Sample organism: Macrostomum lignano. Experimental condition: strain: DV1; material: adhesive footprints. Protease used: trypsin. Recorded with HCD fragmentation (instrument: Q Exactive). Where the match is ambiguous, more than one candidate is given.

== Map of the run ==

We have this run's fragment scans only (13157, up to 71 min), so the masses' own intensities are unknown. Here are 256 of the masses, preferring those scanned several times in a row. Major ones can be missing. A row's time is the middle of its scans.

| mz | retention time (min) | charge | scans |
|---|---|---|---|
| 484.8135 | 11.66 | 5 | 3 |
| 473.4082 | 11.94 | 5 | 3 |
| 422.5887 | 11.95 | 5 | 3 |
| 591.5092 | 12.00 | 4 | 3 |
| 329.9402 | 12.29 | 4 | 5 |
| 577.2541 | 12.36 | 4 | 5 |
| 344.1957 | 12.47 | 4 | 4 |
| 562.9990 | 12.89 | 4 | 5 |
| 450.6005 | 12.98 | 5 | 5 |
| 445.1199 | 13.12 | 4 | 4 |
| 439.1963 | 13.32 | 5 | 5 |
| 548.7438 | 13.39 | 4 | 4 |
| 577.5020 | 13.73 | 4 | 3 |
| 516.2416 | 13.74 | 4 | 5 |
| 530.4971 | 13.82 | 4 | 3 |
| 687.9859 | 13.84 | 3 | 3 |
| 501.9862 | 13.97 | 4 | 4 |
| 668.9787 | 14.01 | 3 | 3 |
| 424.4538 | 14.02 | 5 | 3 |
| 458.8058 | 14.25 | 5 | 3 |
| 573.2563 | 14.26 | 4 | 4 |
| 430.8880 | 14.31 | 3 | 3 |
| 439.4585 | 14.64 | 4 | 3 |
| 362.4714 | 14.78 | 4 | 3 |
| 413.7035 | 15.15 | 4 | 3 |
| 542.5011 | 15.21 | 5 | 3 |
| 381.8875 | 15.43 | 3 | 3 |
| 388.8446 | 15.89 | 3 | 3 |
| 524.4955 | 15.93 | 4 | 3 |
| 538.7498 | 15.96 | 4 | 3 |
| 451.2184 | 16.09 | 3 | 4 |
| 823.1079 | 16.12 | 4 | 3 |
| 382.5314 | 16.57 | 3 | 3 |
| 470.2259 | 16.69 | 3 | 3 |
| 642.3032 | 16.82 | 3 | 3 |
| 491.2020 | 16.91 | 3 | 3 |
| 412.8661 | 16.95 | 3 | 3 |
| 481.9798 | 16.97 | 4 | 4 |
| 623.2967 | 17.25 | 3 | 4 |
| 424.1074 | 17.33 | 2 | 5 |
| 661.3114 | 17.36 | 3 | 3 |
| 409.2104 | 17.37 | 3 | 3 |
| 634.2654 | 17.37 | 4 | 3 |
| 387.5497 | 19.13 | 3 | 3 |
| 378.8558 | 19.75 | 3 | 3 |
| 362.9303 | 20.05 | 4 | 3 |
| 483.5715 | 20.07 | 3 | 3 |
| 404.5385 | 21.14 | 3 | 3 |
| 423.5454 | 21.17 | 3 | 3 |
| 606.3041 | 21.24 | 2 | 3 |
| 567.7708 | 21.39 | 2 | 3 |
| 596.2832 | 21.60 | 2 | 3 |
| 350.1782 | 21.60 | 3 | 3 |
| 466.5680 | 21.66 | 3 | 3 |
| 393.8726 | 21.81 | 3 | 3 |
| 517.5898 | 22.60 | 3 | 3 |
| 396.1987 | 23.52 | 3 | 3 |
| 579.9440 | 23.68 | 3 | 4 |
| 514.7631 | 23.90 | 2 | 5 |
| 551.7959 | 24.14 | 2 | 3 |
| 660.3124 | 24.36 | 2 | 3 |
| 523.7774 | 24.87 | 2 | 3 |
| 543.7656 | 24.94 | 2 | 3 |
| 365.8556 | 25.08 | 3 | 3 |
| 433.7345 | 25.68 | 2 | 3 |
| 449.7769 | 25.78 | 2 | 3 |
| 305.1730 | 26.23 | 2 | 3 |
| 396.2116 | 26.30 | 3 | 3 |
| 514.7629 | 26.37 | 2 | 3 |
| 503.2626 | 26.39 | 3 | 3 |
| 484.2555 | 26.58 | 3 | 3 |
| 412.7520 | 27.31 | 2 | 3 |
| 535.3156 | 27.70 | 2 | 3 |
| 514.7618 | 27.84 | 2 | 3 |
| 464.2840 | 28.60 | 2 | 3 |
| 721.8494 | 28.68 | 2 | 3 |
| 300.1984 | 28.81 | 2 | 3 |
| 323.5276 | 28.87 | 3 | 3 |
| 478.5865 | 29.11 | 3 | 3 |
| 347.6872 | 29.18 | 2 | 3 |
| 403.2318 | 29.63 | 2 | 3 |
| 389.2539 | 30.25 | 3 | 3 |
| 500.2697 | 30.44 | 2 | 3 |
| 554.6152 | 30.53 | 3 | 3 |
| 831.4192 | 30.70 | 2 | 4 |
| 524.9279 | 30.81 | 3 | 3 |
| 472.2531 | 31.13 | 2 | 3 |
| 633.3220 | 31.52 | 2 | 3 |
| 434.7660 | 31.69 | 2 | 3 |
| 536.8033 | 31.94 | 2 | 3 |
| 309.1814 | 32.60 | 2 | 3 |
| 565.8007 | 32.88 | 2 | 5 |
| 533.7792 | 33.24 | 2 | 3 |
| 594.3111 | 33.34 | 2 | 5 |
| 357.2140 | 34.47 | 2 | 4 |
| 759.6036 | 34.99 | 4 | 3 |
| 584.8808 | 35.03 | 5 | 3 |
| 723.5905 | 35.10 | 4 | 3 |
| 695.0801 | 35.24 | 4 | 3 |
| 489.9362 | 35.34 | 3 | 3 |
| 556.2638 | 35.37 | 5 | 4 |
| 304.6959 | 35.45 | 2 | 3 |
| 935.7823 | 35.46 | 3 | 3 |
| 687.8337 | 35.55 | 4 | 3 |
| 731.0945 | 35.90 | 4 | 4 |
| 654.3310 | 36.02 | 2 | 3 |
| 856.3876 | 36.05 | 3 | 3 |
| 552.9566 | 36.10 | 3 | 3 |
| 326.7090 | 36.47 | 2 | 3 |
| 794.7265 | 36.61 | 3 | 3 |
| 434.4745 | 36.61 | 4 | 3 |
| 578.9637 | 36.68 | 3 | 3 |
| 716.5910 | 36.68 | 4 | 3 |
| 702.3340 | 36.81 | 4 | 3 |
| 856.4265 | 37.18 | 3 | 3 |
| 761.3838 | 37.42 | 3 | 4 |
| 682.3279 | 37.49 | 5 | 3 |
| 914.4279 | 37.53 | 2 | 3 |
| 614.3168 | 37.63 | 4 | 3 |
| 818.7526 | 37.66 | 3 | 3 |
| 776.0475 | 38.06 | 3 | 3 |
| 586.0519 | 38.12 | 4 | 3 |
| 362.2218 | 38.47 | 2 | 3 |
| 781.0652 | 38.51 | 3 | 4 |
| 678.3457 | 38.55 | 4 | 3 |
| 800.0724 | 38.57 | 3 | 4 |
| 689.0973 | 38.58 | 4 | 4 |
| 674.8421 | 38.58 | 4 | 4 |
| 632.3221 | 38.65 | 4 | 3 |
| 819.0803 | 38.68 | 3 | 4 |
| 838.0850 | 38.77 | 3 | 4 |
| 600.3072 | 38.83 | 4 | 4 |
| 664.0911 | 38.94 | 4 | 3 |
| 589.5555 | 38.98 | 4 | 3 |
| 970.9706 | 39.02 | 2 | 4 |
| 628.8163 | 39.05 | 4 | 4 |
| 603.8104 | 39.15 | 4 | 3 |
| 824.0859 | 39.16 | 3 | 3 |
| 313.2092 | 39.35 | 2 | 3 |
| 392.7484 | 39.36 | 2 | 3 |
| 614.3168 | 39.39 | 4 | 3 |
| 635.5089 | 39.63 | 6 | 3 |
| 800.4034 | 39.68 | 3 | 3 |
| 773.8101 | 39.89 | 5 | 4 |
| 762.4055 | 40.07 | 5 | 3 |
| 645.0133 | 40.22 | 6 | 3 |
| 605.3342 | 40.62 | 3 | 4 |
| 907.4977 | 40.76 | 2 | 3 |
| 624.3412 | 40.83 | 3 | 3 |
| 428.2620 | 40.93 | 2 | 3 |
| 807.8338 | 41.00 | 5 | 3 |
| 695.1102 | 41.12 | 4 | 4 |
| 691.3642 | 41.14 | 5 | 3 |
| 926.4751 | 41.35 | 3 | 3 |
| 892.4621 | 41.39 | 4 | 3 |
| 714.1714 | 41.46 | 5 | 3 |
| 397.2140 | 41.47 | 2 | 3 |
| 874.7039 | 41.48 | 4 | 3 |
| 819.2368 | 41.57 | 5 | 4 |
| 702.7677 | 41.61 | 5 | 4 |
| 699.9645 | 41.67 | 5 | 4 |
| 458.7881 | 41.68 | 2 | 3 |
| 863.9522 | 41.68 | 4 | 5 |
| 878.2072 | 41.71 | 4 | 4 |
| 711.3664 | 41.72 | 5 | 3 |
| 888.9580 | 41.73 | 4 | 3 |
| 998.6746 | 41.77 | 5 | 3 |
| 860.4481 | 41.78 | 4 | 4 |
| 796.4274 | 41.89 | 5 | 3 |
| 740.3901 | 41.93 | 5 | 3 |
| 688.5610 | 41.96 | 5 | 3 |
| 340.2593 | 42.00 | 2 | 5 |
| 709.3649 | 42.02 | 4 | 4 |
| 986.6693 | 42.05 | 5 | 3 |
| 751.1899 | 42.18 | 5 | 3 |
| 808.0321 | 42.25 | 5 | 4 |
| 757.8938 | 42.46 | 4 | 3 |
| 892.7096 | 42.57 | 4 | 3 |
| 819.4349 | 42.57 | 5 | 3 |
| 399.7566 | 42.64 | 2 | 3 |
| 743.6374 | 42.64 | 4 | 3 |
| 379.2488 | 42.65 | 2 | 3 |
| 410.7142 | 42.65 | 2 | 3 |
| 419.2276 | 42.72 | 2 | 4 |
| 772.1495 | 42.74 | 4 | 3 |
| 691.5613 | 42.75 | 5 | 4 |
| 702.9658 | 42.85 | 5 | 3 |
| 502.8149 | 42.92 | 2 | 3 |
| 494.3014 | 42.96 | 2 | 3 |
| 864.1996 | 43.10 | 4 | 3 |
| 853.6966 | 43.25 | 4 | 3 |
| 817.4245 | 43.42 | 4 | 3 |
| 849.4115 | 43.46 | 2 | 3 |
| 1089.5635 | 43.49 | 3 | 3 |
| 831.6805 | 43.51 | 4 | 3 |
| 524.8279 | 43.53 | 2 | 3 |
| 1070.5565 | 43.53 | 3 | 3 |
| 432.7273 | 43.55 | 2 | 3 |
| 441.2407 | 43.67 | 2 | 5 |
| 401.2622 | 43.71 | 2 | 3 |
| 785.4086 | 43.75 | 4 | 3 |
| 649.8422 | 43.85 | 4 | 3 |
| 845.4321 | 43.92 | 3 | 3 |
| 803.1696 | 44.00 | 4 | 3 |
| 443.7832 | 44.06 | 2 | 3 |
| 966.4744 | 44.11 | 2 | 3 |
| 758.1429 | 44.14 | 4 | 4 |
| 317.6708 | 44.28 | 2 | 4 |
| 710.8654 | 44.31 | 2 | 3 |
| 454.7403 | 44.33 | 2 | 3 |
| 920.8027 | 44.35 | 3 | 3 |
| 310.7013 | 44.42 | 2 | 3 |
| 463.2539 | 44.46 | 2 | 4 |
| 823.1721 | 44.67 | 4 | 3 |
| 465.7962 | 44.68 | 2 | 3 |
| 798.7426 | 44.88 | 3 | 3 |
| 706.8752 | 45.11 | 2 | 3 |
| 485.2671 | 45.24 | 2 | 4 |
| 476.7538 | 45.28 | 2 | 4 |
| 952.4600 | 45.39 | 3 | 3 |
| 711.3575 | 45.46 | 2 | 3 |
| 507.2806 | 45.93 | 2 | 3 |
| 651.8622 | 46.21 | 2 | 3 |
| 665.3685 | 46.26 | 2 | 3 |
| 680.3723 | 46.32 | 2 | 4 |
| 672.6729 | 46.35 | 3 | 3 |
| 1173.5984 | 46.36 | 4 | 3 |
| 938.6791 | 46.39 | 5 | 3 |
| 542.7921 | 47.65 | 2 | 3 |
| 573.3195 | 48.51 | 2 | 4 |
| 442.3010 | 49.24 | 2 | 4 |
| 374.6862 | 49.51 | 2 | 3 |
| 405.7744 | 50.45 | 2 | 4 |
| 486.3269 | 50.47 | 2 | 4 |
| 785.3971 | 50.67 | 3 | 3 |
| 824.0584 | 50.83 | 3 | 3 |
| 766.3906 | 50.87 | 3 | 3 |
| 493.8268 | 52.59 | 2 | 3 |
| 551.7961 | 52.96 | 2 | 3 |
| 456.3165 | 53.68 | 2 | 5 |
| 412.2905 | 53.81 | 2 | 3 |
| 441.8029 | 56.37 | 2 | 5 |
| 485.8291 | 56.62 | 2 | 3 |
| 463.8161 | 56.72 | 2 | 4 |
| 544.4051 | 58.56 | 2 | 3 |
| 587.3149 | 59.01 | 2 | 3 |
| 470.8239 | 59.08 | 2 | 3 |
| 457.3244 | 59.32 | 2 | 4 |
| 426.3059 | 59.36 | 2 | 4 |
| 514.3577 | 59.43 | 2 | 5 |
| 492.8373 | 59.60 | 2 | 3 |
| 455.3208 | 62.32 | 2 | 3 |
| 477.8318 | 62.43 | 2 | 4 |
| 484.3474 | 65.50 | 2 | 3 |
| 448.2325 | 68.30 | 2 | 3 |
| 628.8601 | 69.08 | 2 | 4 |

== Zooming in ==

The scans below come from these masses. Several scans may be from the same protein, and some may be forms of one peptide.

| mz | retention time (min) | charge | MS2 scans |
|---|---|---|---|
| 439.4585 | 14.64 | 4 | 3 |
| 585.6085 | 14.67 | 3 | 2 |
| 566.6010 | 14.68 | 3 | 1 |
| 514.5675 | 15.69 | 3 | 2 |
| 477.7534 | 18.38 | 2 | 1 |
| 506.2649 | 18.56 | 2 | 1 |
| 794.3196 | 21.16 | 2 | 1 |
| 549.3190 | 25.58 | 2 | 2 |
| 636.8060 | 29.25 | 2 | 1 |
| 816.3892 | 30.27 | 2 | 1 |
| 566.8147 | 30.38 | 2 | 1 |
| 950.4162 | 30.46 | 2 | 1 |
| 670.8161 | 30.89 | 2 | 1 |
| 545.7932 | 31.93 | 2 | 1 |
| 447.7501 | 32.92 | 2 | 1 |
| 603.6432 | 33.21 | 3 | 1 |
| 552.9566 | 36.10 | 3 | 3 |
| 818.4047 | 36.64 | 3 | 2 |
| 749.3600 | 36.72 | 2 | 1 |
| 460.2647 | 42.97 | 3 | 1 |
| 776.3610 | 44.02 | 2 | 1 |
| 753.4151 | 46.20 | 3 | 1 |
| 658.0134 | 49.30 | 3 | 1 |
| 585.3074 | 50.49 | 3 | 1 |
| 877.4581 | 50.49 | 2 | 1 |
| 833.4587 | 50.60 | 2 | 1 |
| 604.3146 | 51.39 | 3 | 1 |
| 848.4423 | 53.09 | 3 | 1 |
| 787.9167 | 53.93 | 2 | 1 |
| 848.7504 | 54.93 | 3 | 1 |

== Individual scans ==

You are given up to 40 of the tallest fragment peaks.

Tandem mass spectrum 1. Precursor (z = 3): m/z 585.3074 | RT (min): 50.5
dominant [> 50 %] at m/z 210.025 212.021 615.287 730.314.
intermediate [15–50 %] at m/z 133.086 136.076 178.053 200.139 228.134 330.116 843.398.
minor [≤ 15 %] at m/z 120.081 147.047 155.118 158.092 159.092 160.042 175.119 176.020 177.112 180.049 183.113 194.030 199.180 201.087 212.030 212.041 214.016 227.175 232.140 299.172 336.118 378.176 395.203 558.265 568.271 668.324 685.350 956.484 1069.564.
Assignment: NLAESAVLLLDGYYGR
How sure: 99%
Labelled peaks: 136.076 = imm(Y), 158.092 = y1-NH3, 175.119 = y1, 199.180 = internal-LL-CO, 200.139 = a2, 201.087 = internal-AE, 227.175 = internal-LL, 228.134 = b2, 232.140 = y2, 299.172 = b3, 336.118 = internal-DGY, 378.176 = y3-NH3, 395.203 = y3, 558.265 = y4, 568.271 = b6-H2O, 615.287 = y5, 668.324 = b7-NH3, 685.350 = b7, 730.314 = y6, 843.398 = y7, 956.484 = y8, 1069.564 = y9

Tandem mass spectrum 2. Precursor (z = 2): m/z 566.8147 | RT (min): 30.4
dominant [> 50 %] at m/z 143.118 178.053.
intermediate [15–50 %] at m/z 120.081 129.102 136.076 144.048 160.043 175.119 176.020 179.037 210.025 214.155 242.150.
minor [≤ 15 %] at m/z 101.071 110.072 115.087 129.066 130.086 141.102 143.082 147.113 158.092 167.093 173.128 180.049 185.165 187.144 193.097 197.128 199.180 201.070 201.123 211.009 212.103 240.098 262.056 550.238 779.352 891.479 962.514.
Assignment: [Carbamidomethyl]-IAASALSDISK
How sure: 40%
Labelled peaks: 129.102 = y1-H2O, 130.086 = y1-NH3, 143.118 = a1, 147.113 = y1, 214.155 = a2, 242.150 = b2, 891.479 = y9, 962.514 = y10

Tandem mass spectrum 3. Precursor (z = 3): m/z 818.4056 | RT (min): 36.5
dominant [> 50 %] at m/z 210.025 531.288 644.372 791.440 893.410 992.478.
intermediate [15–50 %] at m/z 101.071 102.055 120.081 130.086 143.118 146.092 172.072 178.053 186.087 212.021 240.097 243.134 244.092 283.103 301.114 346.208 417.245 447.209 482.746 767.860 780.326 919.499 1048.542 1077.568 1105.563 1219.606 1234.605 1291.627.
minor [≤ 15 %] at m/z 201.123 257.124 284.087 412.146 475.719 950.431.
Assignment: LSLSGC[Carbamidomethyl]SKITDDAIDAIGE[Carbamidomethyl]RM[Oxidation]K
How sure: 20%
Alternatives: LSLSGC[Carbamidomethyl]SKITDDAID[Carbamidomethyl]AIGERM[Oxidation]K, 15%
Labelled peaks for the leading candidate: 130.086 = y1-NH3, 201.123 = b2, 992.478 = y8, 1105.563 = y9, 1291.627 = y11

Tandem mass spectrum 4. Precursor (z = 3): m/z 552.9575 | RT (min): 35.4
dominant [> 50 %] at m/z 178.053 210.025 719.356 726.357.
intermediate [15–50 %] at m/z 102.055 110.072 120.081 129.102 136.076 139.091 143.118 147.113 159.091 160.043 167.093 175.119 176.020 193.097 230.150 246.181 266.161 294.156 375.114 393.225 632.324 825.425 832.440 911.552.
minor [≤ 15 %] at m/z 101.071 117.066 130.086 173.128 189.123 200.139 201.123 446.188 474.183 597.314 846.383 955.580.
Assignment: H[Carbamidomethyl]VVFGEVISGDDVVK
How sure: 40%
Alternatives: [Carbamidomethyl]-HVVFGEVISGDDVVK, 30%
Labelled peaks for the leading candidate: 102.055 = imm(E), 110.072 = imm(H), 120.081 = imm(F), 129.102 = y1-H2O, 130.086 = y1-NH3, 147.113 = y1, 167.093 = a1, 173.128 = y3^2+, 201.123 = internal-IS, 246.181 = y2, 266.161 = a2, 294.156 = b2, 375.114 = internal-SGDD, 393.225 = b3, 597.314 = b5, 632.324 = y6, 719.356 = y7, 726.357 = b6, 825.425 = b7, 832.440 = y8

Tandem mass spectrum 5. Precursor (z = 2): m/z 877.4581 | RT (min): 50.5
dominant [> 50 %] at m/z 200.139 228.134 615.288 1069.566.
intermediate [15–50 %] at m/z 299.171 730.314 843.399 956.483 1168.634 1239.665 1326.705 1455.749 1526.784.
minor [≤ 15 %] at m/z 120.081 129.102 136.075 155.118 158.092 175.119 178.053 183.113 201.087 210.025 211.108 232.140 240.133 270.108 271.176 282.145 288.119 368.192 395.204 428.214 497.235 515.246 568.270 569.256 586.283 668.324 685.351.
Same neutral mass as scan 1, at another charge and at about the same time. The peaks in common include that scan's y1, y2, y3, y5, y6, y7, y8 and y9.
Assignment: NLAESAVLLLDGYYGR
How sure: 99%
Labelled peaks: 136.075 = imm(Y), 158.092 = y1-NH3, 175.119 = y1, 200.139 = a2, 201.087 = internal-AE, 211.108 = b2-NH3, 228.134 = b2, 232.140 = y2, 270.108 = internal-AES-H2O, 271.176 = a3, 282.145 = b3-NH3, 288.119 = internal-AES, 299.171 = b3, 395.204 = y3, 428.214 = b4, 497.235 = b5-H2O, 515.246 = b5, 568.270 = b6-H2O, 569.256 = b6-NH3, 586.283 = b6, 615.288 = y5, 668.324 = b7-NH3, 685.351 = b7, 730.314 = y6, 843.399 = y7, 956.483 = y8, 1069.566 = y9, 1168.634 = y10, 1239.665 = y11, 1326.705 = y12, 1455.749 = y13, 1526.784 = y14

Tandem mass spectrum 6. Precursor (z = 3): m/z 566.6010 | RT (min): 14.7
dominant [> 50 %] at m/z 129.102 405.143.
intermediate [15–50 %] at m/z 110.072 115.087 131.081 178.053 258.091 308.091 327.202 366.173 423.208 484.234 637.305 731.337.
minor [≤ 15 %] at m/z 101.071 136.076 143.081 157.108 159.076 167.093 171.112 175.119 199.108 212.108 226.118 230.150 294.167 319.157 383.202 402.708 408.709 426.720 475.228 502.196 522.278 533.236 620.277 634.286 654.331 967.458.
Assignment: RHEVDKSDPTKPC[Carbamidomethyl]E
How sure: 99%
Labelled peaks: 110.072 = imm(H), 171.112 = internal-PT-CO, 199.108 = internal-PT, 212.108 = b3^2+, 230.150 = internal-TK, 258.091 = internal-PC[Carbamidomethyl], 294.167 = b2, 308.091 = y2, 319.157 = b5^2+, 327.202 = internal-PTK, 366.173 = y6^2+, 383.202 = b6^2+, 405.143 = y3, 423.208 = b3, 426.720 = b7^2+, 475.228 = b8-H2O^2+, 484.234 = b8^2+, 522.278 = b4, 533.236 = y4, 620.277 = b5-NH3, 634.286 = y5, 637.305 = b5, 731.337 = y6, 967.458 = b8

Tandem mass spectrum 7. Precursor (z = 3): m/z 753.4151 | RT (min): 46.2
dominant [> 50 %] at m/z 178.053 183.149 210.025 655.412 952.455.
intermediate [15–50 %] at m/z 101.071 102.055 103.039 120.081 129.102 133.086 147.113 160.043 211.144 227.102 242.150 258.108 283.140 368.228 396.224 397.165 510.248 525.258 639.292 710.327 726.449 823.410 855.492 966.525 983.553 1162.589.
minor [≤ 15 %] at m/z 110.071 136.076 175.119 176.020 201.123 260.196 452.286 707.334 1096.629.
Assignment: C[Carbamidomethyl]VHLEALEPLLQEAPANILK
How sure: 99%
Labelled peaks: 101.071 = imm(Q), 102.055 = imm(E), 110.071 = imm(H), 129.102 = y1-H2O, 147.113 = y1, 183.149 = internal-PL-CO, 211.144 = internal-PL, 227.102 = internal-EP, 242.150 = internal-LQ, 258.108 = internal-QE, 260.196 = y2, 283.140 = internal-PAN, 396.224 = internal-PANI, 397.165 = b3, 452.286 = internal-PLLQ, 510.248 = b4, 525.258 = b9^2+, 639.292 = b5, 655.412 = y6, 710.327 = b6, 726.449 = y7, 823.410 = b7, 855.492 = y8, 952.455 = b8, 966.525 = y9-NH3, 983.553 = y9, 1096.629 = y10, 1162.589 = b10

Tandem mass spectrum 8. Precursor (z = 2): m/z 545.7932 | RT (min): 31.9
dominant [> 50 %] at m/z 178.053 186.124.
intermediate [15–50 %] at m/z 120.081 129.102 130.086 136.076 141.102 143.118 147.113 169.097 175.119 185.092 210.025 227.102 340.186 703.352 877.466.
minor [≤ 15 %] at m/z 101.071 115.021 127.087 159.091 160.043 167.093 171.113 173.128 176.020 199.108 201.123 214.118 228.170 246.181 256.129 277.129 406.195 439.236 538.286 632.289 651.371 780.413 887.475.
Assignment: NVPELYEVK
How sure: 98%
Labelled peaks: 129.102 = y1-H2O, 130.086 = y1-NH3, 136.076 = imm(Y), 147.113 = y1, 186.124 = a2, 214.118 = b2, 228.170 = y2-H2O, 246.181 = y2, 340.186 = internal-PEL, 406.195 = internal-ELY, 439.236 = y7^2+, 538.286 = y4, 632.289 = internal-PELYE, 651.371 = y5, 780.413 = y6, 877.466 = y7

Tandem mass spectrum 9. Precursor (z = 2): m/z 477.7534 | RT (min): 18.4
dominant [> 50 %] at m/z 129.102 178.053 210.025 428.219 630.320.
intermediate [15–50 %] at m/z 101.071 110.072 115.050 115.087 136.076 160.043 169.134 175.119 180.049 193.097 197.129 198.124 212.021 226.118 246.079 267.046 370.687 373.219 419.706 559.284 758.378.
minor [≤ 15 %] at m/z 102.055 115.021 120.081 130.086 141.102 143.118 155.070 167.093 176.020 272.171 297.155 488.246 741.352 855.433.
Assignment: VPQAADTPR
How sure: 99%
Labelled peaks: 101.071 = imm(Q), 169.134 = a2, 175.119 = y1, 197.129 = b2, 272.171 = y2, 297.155 = internal-PQA, 370.687 = y7-H2O^2+, 373.219 = y3, 419.706 = y8-NH3^2+, 428.219 = y8^2+, 488.246 = y4, 559.284 = y5, 630.320 = y6, 741.352 = y7-NH3, 758.378 = y7, 855.433 = y8

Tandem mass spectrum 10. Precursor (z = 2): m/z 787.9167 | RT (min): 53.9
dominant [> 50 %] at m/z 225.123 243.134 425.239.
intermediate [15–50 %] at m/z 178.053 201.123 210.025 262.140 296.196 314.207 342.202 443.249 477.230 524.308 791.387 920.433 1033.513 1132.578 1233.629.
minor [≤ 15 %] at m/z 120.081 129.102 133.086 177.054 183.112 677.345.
Assignment: [Acetyl]-SIVTVLENSLSQDK
How sure: 99%
Labelled peaks: 129.102 = y1-H2O, 183.112 = internal-VT-H2O, 201.123 = internal-VT, 225.123 = b2-H2O, 243.134 = b2, 262.140 = y2, 314.207 = a3, 342.202 = b3, 425.239 = b4-H2O, 443.249 = b4, 477.230 = y4, 524.308 = b5-H2O, 677.345 = y6, 791.387 = y7, 920.433 = y8, 1033.513 = y9, 1132.578 = y10, 1233.629 = y11

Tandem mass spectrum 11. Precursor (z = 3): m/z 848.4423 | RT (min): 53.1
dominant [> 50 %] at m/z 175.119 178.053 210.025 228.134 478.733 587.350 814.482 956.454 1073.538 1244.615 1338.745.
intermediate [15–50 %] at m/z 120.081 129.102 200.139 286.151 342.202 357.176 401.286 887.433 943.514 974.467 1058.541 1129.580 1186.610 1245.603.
Assignment: [Acetyl]-SRPQFTQSVLLDADENIADLLR
How sure: 99%
Labelled peaks: 120.081 = imm(F), 175.119 = y1, 200.139 = internal-NI-CO, 228.134 = internal-NI, 286.151 = b2, 342.202 = y6-NH3^2+, 357.176 = internal-ENI, 401.286 = y3, 478.733 = b8-H2O^2+, 587.350 = y5, 814.482 = y7, 887.433 = b7, 943.514 = y8, 956.454 = b8-H2O, 974.467 = b8, 1058.541 = y9, 1073.538 = b9, 1129.580 = y10, 1186.610 = b10, 1244.615 = y11

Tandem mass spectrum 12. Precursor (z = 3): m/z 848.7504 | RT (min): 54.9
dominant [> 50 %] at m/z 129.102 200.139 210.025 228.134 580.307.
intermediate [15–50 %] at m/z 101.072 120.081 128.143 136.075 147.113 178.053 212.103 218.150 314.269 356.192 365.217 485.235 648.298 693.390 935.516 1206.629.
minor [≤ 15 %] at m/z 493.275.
Assignment: [Carbamidomethyl]-VAQEYSTC[Carbamidomethyl]IQTAAEELISQFAK
How sure: 75%
Labelled peaks: 101.072 = imm(Q), 120.081 = imm(F), 129.102 = a1, 136.075 = imm(Y), 147.113 = y1, 200.139 = a2, 218.150 = y2, 228.134 = b2, 356.192 = b3, 365.217 = y3, 485.235 = b4, 493.275 = y4, 580.307 = y5, 648.298 = b5, 693.390 = y6, 935.516 = y8, 1206.629 = y11

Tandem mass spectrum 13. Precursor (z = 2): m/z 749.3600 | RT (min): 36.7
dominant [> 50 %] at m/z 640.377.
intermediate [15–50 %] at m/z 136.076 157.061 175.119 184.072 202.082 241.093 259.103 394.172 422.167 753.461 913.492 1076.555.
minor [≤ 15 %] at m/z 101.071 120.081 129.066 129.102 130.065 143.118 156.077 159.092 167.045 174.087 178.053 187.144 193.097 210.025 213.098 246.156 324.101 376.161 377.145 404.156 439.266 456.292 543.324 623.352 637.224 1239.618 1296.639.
Assignment: [Carbamidomethyl]-GSGYYC[Carbamidomethyl]LPSPLAR
How sure: 70%
Labelled peaks: 136.076 = imm(Y), 174.087 = a2, 175.119 = y1, 184.072 = b2-H2O, 202.082 = b2, 241.093 = b3-H2O, 246.156 = y2, 259.103 = b3, 324.101 = internal-YC[Carbamidomethyl], 394.172 = a4, 404.156 = b4-H2O, 422.167 = b4, 439.266 = y4-NH3, 456.292 = y4, 543.324 = y5, 623.352 = y6-NH3, 640.377 = y6, 753.461 = y7, 913.492 = y8, 1076.555 = y9, 1239.618 = y10, 1296.639 = y11

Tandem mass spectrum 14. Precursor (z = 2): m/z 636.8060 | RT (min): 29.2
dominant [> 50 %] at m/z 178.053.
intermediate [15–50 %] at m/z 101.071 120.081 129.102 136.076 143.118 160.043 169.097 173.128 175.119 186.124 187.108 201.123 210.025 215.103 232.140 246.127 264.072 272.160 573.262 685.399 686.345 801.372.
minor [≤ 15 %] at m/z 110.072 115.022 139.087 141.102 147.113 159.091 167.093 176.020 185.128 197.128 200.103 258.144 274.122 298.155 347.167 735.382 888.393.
Assignment: VDGSIDLPEN[Deamidated]GR
How sure: 99%
Labelled peaks: 175.119 = y1, 187.108 = a2, 215.103 = b2, 232.140 = y2, 258.144 = internal-GSI, 347.167 = y3, 573.262 = y5, 686.345 = y6, 801.372 = y7

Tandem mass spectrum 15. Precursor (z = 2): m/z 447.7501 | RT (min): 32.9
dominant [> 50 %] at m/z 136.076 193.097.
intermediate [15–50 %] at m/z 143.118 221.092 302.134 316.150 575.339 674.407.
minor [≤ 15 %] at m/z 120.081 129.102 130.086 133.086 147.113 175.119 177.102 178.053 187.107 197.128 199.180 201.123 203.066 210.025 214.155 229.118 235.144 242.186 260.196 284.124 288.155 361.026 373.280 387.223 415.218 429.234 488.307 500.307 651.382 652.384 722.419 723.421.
Assignment: GYVSDLIK
How sure: 99%
Labelled peaks: 129.102 = y1-H2O, 130.086 = y1-NH3, 136.076 = imm(Y), 147.113 = y1, 187.107 = internal-VS, 193.097 = a2, 201.123 = internal-DL-CO, 203.066 = internal-SD, 221.092 = b2, 229.118 = internal-DL, 242.186 = y2-H2O, 260.196 = y2, 284.124 = internal-VSD-H2O, 302.134 = internal-VSD, 316.150 = internal-SDL, 373.280 = y3, 415.218 = internal-VSDL, 429.234 = internal-SDLI, 488.307 = y4, 575.339 = y5, 674.407 = y6

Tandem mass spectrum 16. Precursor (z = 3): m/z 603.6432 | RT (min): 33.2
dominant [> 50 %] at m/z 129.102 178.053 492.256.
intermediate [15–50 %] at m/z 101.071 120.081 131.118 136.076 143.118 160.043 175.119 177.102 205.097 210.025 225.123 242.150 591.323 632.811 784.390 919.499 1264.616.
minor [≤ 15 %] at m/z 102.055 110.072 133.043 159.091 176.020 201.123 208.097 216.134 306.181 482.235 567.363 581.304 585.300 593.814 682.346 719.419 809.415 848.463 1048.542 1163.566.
Assignment: LQGFVTDEAEKVPGYR
How sure: 99%
Labelled peaks: 101.071 = imm(Q), 102.055 = imm(E), 120.081 = imm(F), 136.076 = imm(Y), 175.119 = y1, 177.102 = internal-GF-CO, 201.123 = internal-VT, 205.097 = internal-GF, 225.123 = b2-NH3, 242.150 = b2, 492.256 = y4, 591.323 = y5, 632.811 = y11^2+, 682.346 = y12^2+, 719.419 = y6, 784.390 = y14^2+, 848.463 = y7, 919.499 = y8, 1048.542 = y9, 1163.566 = y10, 1264.616 = y11

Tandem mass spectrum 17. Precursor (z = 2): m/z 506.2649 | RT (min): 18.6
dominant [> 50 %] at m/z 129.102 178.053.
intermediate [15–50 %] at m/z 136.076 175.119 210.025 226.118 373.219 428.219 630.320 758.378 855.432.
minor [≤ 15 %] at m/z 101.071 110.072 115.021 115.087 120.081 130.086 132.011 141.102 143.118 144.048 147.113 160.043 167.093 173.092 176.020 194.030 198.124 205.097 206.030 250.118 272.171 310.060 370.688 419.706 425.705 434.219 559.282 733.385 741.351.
Compared with scan 9, the neutral mass is about 57.02 Da heavier. Recurring here: scan 9's y1, y2, y3, y5, y6, y7, y8 and y8^2+.
Assignment: [Carbamidomethyl]-VPQAADTPR
How sure: 90%
Labelled peaks: 101.071 = imm(Q), 129.102 = a1, 175.119 = y1, 198.124 = internal-PQ-CO, 226.118 = internal-PQ, 272.171 = y2, 370.688 = y7-H2O^2+, 373.219 = y3, 419.706 = y8-NH3^2+, 428.219 = y8^2+, 559.282 = y5, 630.320 = y6, 741.351 = y7-NH3, 758.378 = y7, 855.432 = y8

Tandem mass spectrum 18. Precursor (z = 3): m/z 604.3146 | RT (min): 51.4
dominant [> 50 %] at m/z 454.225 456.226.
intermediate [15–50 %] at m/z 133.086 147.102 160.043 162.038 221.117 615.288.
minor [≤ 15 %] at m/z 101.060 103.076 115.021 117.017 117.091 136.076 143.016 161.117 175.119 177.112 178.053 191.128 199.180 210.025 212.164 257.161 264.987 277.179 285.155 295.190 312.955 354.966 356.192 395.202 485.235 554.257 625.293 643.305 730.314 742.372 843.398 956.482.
Compared with scan 5, the neutral mass is about 57.02 Da heavier. Recurring here: that scan's y1, y3, y5, y6, y7 and y8. Shifted by that mass: scan 5's b2 to 285.155, b3 to 356.192, b4 to 485.235, b6 to 643.305, b7 to 742.372.
Assignment: [Carbamidomethyl]-NLAESAVLLLDGYYGR
How sure: 75%
Labelled peaks: 136.076 = imm(Y), 175.119 = y1, 257.161 = a2, 285.155 = b2, 356.192 = b3, 395.202 = y3, 485.235 = b4, 554.257 = b5-H2O, 615.288 = y5, 625.293 = b6-H2O, 643.305 = b6, 730.314 = y6, 742.372 = b7, 843.398 = y7, 956.482 = y8

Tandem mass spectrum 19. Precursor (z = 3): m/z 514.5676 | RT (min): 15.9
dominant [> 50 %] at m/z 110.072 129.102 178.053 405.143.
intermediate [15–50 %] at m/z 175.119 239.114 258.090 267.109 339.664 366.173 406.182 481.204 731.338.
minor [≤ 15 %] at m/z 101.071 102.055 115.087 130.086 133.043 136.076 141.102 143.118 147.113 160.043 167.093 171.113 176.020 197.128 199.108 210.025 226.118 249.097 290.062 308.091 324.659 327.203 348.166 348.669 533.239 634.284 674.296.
Against scan 6, this peptide measures about 156.10 Da lighter. The peaks in common include that scan's y2, y3, y4, y5 and y6. Shifted by that mass, divided by the ion's charge: that scan's b3 to 267.109 (b2 here), b4 to 366.173 (b3 here), b5 to 481.204 (b4 here), b7^2+ to 348.669 (b6^2+ here), b8^2+ to 406.182 (b7^2+ here).
Assignment: HEVDKSDPTKPC[Carbamidomethyl]E
How sure: 99%
Labelled peaks: 102.055 = imm(E), 110.072 = imm(H), 133.043 = imm(C(cam)), 171.113 = internal-PT-CO, 199.108 = internal-PT, 239.114 = a2, 249.097 = b2-H2O, 258.090 = internal-PC[Carbamidomethyl], 267.109 = b2, 308.091 = y2, 327.203 = internal-PTK, 339.664 = b6-H2O^2+, 348.166 = b3-H2O, 348.669 = b6^2+, 366.173 = b3, 405.143 = y3, 406.182 = b7^2+, 481.204 = b4, 533.239 = y4, 634.284 = y5, 731.338 = y6

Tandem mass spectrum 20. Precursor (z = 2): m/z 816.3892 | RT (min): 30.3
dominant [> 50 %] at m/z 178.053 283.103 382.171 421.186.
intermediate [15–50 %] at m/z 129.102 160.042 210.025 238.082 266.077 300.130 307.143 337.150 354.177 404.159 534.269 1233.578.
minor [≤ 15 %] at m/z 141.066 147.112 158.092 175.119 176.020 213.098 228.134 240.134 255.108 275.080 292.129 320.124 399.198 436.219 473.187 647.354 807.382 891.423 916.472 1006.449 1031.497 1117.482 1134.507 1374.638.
Assignment: EKDDLDEQIELER
How sure: 90%
Labelled peaks: 158.092 = y1-NH3, 175.119 = y1, 240.134 = b2-H2O, 807.382 = precursor-H2O^2+, 916.472 = y7, 1031.497 = y8, 1374.638 = y11

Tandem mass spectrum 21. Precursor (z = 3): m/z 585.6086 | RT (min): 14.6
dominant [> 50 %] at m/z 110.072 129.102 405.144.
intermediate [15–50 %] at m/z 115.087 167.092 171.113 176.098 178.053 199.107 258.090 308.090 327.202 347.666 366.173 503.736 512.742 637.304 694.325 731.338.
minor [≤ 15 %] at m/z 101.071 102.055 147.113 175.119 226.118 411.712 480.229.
Assignment: RH[Carbamidomethyl]EVDKSDPTKPC[Carbamidomethyl]E
How sure: 40%
Alternatives: [Carbamidomethyl]-RHEVDKSDPTKPC[Carbamidomethyl]E, 25%
Labelled peaks for the leading candidate: 102.055 = imm(E), 110.072 = imm(H), 167.092 = b2-H2O^2+, 171.113 = internal-PT-CO, 176.098 = b2^2+, 199.107 = internal-PT, 258.090 = internal-PC[Carbamidomethyl], 308.090 = y2, 327.202 = internal-PTK, 347.666 = b5^2+, 366.173 = y6^2+, 405.144 = y3, 411.712 = b6^2+, 480.229 = b3, 503.736 = b8-H2O^2+, 512.742 = b8^2+, 694.325 = b5, 731.338 = y6

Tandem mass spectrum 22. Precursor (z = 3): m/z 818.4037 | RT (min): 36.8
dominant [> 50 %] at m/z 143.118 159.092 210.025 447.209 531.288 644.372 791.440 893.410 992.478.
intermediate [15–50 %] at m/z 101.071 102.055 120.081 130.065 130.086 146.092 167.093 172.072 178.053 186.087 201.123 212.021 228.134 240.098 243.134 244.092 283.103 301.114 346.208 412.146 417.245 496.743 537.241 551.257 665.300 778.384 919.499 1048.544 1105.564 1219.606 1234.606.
Assignment: LSLSGC[Carbamidomethyl]SKITDDAIDAIGE[Carbamidomethyl]RM[Oxidation]K
How sure: 10%
Alternatives: LSLSGC[Carbamidomethyl]SKITDDAID[Carbamidomethyl]AIGERM[Oxidation]K, 10%; LSLSGC[Carbamidomethyl]SK[Carbamidomethyl]ITDDAIDAIGERM[Oxidation]K, 5%
Labelled peaks for the leading candidate: 130.086 = y1-NH3, 201.123 = b2, 496.743 = y8^2+, 992.478 = y8, 1105.564 = y9

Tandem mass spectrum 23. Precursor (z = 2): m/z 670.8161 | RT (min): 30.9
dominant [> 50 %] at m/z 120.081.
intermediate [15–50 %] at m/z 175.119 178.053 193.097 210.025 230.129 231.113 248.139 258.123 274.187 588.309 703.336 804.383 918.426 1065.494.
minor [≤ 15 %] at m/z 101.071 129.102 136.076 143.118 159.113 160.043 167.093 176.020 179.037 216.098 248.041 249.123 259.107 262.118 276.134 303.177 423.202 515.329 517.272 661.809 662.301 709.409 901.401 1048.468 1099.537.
Assignment: QFFNTDANEVR
How sure: 99%
Labelled peaks: 101.071 = a1, 120.081 = imm(F), 175.119 = y1, 216.098 = internal-NT, 248.139 = a2, 258.123 = b2-H2O, 259.107 = b2-NH3, 262.118 = internal-FN, 274.187 = y2, 276.134 = b2, 423.202 = b3, 517.272 = y4, 588.309 = y5, 661.809 = precursor-H2O^2+, 662.301 = precursor-NH3^2+, 703.336 = y6, 804.383 = y7, 901.401 = y8-NH3, 918.426 = y8, 1048.468 = y9-NH3, 1065.494 = y9

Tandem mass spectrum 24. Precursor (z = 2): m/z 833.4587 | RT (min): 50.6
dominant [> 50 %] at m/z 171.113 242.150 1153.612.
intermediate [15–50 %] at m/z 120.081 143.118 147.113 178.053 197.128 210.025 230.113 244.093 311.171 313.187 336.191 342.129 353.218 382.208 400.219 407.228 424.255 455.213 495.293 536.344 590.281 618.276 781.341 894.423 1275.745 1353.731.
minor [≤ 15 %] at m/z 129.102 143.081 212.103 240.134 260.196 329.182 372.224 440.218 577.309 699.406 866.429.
Assignment: GLAASLPEDLYYLIK
How sure: 99%
Labelled peaks: 129.102 = y1-H2O, 143.081 = internal-AA, 143.118 = a2, 147.113 = y1, 171.113 = b2, 212.103 = internal-AAS-H2O, 230.113 = internal-AAS, 242.150 = b3, 260.196 = y2, 313.187 = b4, 342.129 = internal-PED, 372.224 = a5, 382.208 = b5-H2O, 400.219 = b5, 440.218 = internal-LYY, 455.213 = internal-LPED, 495.293 = b6-H2O, 536.344 = y4, 577.309 = y9^2+, 618.276 = internal-PEDLY, 699.406 = y5, 781.341 = internal-PEDLYY, 1153.612 = y9, 1353.731 = y11

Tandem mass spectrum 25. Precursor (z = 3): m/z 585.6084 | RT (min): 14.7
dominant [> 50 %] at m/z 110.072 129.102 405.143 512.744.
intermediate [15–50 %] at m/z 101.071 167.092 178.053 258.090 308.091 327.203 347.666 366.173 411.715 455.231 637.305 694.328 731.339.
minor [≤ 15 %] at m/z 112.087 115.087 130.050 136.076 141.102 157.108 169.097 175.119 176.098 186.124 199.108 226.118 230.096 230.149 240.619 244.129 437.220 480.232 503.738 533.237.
Assignment: RH[Carbamidomethyl]EVDKSDPTKPC[Carbamidomethyl]E
How sure: 50%
Alternatives: [Carbamidomethyl]-RHEVDKSDPTKPC[Carbamidomethyl]E, 20%
Labelled peaks for the leading candidate: 110.072 = imm(H), 112.087 = imm(R-NH3), 130.050 = y1-H2O, 167.092 = b2-H2O^2+, 176.098 = b2^2+, 199.108 = internal-PT, 230.096 = internal-PC[Carbamidomethyl]-CO, 230.149 = internal-TK, 240.619 = b3^2+, 244.129 = internal-DK, 258.090 = internal-PC[Carbamidomethyl], 308.091 = y2, 327.203 = internal-PTK, 347.666 = b5^2+, 366.173 = y6^2+, 405.143 = y3, 411.715 = b6^2+, 455.231 = b7^2+, 480.232 = b3, 503.738 = b8-H2O^2+, 512.744 = b8^2+, 533.237 = y4, 694.328 = b5, 731.339 = y6

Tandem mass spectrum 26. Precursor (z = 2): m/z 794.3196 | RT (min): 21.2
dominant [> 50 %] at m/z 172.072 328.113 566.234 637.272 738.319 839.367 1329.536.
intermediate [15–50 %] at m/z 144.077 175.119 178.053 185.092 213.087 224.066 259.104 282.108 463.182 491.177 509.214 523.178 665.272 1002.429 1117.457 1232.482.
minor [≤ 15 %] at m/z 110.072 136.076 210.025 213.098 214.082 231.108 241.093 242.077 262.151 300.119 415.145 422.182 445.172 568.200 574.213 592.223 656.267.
Assignment: [Carbamidomethyl]-GGSPDDYTTAGSC[Carbamidomethyl]SR
How sure: 70%
Labelled peaks: 136.076 = imm(Y), 144.077 = a2, 172.072 = b2, 175.119 = y1, 185.092 = internal-SP, 213.087 = internal-PD, 231.108 = a3, 241.093 = b3-H2O, 259.104 = b3, 262.151 = y2, 282.108 = internal-SPD-H2O, 300.119 = internal-SPD, 328.113 = internal-PDD, 415.145 = internal-SPDD, 422.182 = y3, 491.177 = internal-PDDY, 509.214 = y4, 566.234 = y5, 568.200 = b6-H2O, 592.223 = internal-PDDYT, 637.272 = y6, 656.267 = y12-H2O^2+, 665.272 = y12^2+, 738.319 = y7, 839.367 = y8, 1002.429 = y9, 1117.457 = y10, 1232.482 = y11, 1329.536 = y12

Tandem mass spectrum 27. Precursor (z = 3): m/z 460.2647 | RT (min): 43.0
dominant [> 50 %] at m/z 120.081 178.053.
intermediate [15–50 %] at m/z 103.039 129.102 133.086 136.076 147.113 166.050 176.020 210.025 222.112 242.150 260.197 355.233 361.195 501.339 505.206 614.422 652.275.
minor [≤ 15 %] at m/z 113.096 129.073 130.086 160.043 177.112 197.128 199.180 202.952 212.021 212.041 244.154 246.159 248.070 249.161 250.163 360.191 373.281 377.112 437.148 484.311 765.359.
Assignment: KSC[Carbamidomethyl]EFLLQLLK
How sure: 99%
Labelled peaks: 120.081 = imm(F), 129.102 = y1-H2O, 130.086 = y1-NH3, 147.113 = y1, 260.197 = y2, 355.233 = internal-LLQ, 373.281 = y3, 377.112 = internal-SC[Carbamidomethyl]E, 437.148 = internal-C[Carbamidomethyl]EF, 484.311 = y4-NH3, 501.339 = y4, 505.206 = b4, 614.422 = y5, 652.275 = b5, 765.359 = b6

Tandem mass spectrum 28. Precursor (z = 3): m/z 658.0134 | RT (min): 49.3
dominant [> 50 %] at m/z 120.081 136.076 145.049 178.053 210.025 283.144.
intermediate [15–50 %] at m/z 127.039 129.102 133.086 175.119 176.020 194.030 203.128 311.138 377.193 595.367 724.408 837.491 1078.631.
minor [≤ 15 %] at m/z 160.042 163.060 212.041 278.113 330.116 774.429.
Assignment: FYNPGSLDQLLELLH[Carbamidomethyl]R
How sure: 35%
Labelled peaks: 120.081 = imm(F), 136.076 = imm(Y), 175.119 = y1, 278.113 = internal-YN, 283.144 = a2, 311.138 = b2, 595.367 = y4, 724.408 = y5, 774.429 = y13^2+, 837.491 = y6, 1078.631 = y8

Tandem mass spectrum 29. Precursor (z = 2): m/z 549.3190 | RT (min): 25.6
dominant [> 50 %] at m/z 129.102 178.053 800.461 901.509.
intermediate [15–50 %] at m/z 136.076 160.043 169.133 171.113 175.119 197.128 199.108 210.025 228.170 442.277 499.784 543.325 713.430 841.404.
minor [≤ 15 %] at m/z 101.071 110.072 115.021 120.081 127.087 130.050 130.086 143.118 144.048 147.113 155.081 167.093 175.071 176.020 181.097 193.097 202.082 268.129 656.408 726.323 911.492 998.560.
Assignment: VPTSGITPVAR
How sure: 99%
Labelled peaks: 169.133 = a2, 175.119 = y1, 197.128 = b2, 442.277 = y4, 499.784 = y10^2+, 543.325 = y5, 656.408 = y6, 713.430 = y7, 800.461 = y8, 901.509 = y9, 998.560 = y10

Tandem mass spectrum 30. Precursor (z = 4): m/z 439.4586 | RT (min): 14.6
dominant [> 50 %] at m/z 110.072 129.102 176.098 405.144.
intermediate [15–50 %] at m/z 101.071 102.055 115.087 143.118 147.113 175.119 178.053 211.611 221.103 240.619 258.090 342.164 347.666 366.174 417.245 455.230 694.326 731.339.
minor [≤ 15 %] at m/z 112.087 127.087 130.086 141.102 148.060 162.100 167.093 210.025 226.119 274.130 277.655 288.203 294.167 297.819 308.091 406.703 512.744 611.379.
Assignment: [Carbamidomethyl]-RHEVDKSDPTKPC[Carbamidomethyl]E
How sure: 30%
Alternatives: RHE[Carbamidomethyl]VDKSDPTKPC[Carbamidomethyl]E, 20%; RH[Carbamidomethyl]EVDKSDPTKPC[Carbamidomethyl]E, 20%
Labelled peaks for the leading candidate: 102.055 = imm(E), 110.072 = imm(H), 112.087 = imm(R-NH3), 148.060 = y1, 167.093 = b2-H2O^2+, 176.098 = b2^2+, 240.619 = b3^2+, 258.090 = internal-PC[Carbamidomethyl], 308.091 = y2, 342.164 = b8^3+, 347.666 = b5^2+, 366.174 = y6^2+, 405.144 = y3, 455.230 = b7^2+, 512.744 = b8^2+, 694.326 = b5, 731.339 = y6

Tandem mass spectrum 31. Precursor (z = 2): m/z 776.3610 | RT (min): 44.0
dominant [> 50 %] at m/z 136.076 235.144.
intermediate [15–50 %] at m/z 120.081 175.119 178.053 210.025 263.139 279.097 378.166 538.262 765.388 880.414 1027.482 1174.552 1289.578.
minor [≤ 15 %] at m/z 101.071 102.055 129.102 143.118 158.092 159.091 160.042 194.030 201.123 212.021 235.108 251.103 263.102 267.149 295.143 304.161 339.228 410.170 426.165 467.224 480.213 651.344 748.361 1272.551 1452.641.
Assignment: VYDFFDNLAYER
How sure: 99%
Labelled peaks: 102.055 = imm(E), 120.081 = imm(F), 136.076 = imm(Y), 158.092 = y1-NH3, 175.119 = y1, 235.108 = internal-AY, 235.144 = a2, 251.103 = internal-YD-CO, 263.102 = internal-DF, 263.139 = b2, 267.149 = internal-FF-CO, 279.097 = internal-YD, 295.143 = internal-FF, 304.161 = y2, 378.166 = b3, 410.170 = internal-DFF, 426.165 = internal-YDF, 467.224 = y3, 538.262 = y4, 651.344 = y5, 748.361 = y6-NH3, 765.388 = y6, 880.414 = y7, 1027.482 = y8, 1174.552 = y9, 1272.551 = y10-NH3, 1289.578 = y10, 1452.641 = y11

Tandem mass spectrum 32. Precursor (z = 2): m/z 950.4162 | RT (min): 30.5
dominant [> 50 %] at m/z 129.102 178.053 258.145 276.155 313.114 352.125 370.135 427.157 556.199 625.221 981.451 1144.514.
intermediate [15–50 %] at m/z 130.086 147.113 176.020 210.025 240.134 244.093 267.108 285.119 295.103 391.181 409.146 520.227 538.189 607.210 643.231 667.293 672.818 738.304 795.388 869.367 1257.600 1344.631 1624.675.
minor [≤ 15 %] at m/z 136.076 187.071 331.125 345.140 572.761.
Assignment: GN[Ammonia-loss]GTGGESIYGEKFEDEK
How sure: 70%
Labelled peaks: 129.102 = y1-H2O, 130.086 = y1-NH3, 136.076 = imm(Y), 147.113 = y1, 187.071 = internal-GE, 244.093 = internal-GGE, 258.145 = y2-H2O, 276.155 = y2, 285.119 = a4, 295.103 = b4-H2O, 313.114 = b4, 331.125 = internal-GGES, 345.140 = internal-TGGE, 352.125 = b5-H2O, 370.135 = b5, 391.181 = y3, 409.146 = b6-H2O, 427.157 = b6, 520.227 = y4, 538.189 = b7-H2O, 556.199 = b7, 572.761 = y9^2+, 625.221 = b8-H2O, 643.231 = b8, 667.293 = y5, 672.818 = y11^2+, 738.304 = b9-H2O, 795.388 = y6, 981.451 = y8, 1144.514 = y9, 1257.600 = y10, 1344.631 = y11, 1624.675 = b16

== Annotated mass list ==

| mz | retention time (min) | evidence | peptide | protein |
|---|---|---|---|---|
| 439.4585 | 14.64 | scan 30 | [Carbamidomethyl]-RHEVDKSDPTKPC[Carbamidomethyl]E (only a guess) | Uncharacterized protein (A0A267EEH9), if the peptide is right |
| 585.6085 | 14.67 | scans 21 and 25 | RH[Carbamidomethyl]EVDKSDPTKPC[Carbamidomethyl]E (only a guess) | Uncharacterized protein (A0A267EEH9), if the peptide is right |
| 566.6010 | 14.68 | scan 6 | RHEVDKSDPTKPC[Carbamidomethyl]E | Uncharacterized protein (A0A267EEH9) |
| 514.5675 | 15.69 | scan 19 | HEVDKSDPTKPC[Carbamidomethyl]E | Uncharacterized protein (A0A267EEH9) |
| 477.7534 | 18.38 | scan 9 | VPQAADTPR | FAD-binding PCMH-type domain-containing protein (A0A267FJD6) |
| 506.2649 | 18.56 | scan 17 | [Carbamidomethyl]-VPQAADTPR | FAD-binding PCMH-type domain-containing protein (A0A267FJD6) |
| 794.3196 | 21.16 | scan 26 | [Carbamidomethyl]-GGSPDDYTTAGSC[Carbamidomethyl]SR (uncertain) | Uncharacterized protein (A0A267EEH9), if the peptide is right |
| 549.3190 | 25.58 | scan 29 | VPTSGITPVAR | FAD-binding PCMH-type domain-containing protein (A0A267FJD6) |
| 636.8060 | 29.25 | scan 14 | VDGSIDLPEN[Deamidated]GR | Vitellogenin domain-containing protein (A0A267GF58) |
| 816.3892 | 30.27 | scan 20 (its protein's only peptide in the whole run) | EKDDLDEQIELER | DUF4200 domain-containing protein (A0A1I8GFW5) (rests on one peptide) |
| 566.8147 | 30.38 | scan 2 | [Carbamidomethyl]-IAASALSDISK (only a guess) | Sperm-associated antigen 6 (A0A267DQ56), if the peptide is right |
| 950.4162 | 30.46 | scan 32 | GN[Ammonia-loss]GTGGESIYGEKFEDEK (uncertain) | peptidylprolyl isomerase (A0A1I8I3L9), if the peptide is right |
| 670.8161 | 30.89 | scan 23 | QFFNTDANEVR | Vitellogenin domain-containing protein (A0A267GF58) |
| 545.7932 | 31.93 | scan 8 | NVPELYEVK | FAD-binding PCMH-type domain-containing protein (A0A267FJD6) |
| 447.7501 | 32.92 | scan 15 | GYVSDLIK | Vitellogenin domain-containing protein (A0A267GF58) |
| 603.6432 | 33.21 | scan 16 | LQGFVTDEAEKVPGYR | FAD-binding PCMH-type domain-containing protein (A0A267FJD6) |
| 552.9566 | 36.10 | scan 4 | H[Carbamidomethyl]VVFGEVISGDDVVK (only a guess) | peptidylprolyl isomerase (A0A1I8I3L9), if the peptide is right |
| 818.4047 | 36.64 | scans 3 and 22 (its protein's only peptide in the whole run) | LSLSGC[Carbamidomethyl]SKITDDAIDAIGE[Carbamidomethyl]RM[Oxidation]K (only a guess) | Protein sleepless (A0A1I8HMI0), if the peptide is right (rests on one peptide) |
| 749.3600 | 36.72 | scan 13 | [Carbamidomethyl]-GSGYYC[Carbamidomethyl]LPSPLAR (uncertain) | Uncharacterized protein (A0A267EEH9), if the peptide is right |
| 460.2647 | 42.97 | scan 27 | KSC[Carbamidomethyl]EFLLQLLK | Large ribosomal subunit protein uL22 (A0A1I8HH01) |
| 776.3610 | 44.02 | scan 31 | VYDFFDNLAYER | Vitellogenin domain-containing protein (A0A267GF58) |
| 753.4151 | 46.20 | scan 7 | C[Carbamidomethyl]VHLEALEPLLQEAPANILK | Sperm-associated antigen 6 (A0A267DQ56) |
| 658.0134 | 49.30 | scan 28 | FYNPGSLDQLLELLH[Carbamidomethyl]R (only a guess) | FAD-binding PCMH-type domain-containing protein (A0A267FJD6), if the peptide is right |
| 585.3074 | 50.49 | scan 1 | NLAESAVLLLDGYYGR | Vitellogenin domain-containing protein (A0A267GF58) |
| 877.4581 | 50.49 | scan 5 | NLAESAVLLLDGYYGR | Vitellogenin domain-containing protein (A0A267GF58) |
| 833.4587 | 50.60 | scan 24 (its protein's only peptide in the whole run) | GLAASLPEDLYYLIK | Small ribosomal subunit protein uS15 (A0A267FJ56) (rests on one peptide) |
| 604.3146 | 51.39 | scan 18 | [Carbamidomethyl]-NLAESAVLLLDGYYGR (uncertain) | Vitellogenin domain-containing protein (A0A267GF58), if the peptide is right |
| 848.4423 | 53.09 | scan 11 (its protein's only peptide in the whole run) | [Acetyl]-SRPQFTQSVLLDADENIADLLR | Uncharacterized protein (A0A267GII4) (rests on one peptide) |
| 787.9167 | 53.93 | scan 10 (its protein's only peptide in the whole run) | [Acetyl]-SIVTVLENSLSQDK | Importin N-terminal domain-containing protein (A0A267FLA5) (rests on one peptide) |
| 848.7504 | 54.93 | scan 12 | [Carbamidomethyl]-VAQEYSTC[Carbamidomethyl]IQTAAEELISQFAK (uncertain) | Vitellogenin domain-containing protein (A0A267GF58), if the peptide is right |

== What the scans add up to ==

- Scans 1, 5, 14, 15, 23 and 31: 5 peptides of Vitellogenin domain-containing protein (BOX15_Mlig024341g3, A0A267GF58). These scans cover residues 3322-3333, 3338-3345, 3367-3382, 3386-3396 and 3559-3570 of its 3662 residues. Scans 12 and 18 may belong here too.
- Scans 6 and 19: 2 peptides of Uncharacterized protein (BOX15_Mlig017599g1, A0A267EEH9). These scans cover residues 151-164 of its 164 residues. Scans 13, 21, 25, 26 and 30 may belong here too.
- Scans 8, 9, 16, 17 and 29: 4 peptides of FAD-binding PCMH-type domain-containing protein (BOX15_Mlig031927g1, A0A267FJD6). These scans cover residues 204-214, 268-276, 588-603 and 1207-1215 of its 1297 residues. Scan 28 may belong here too.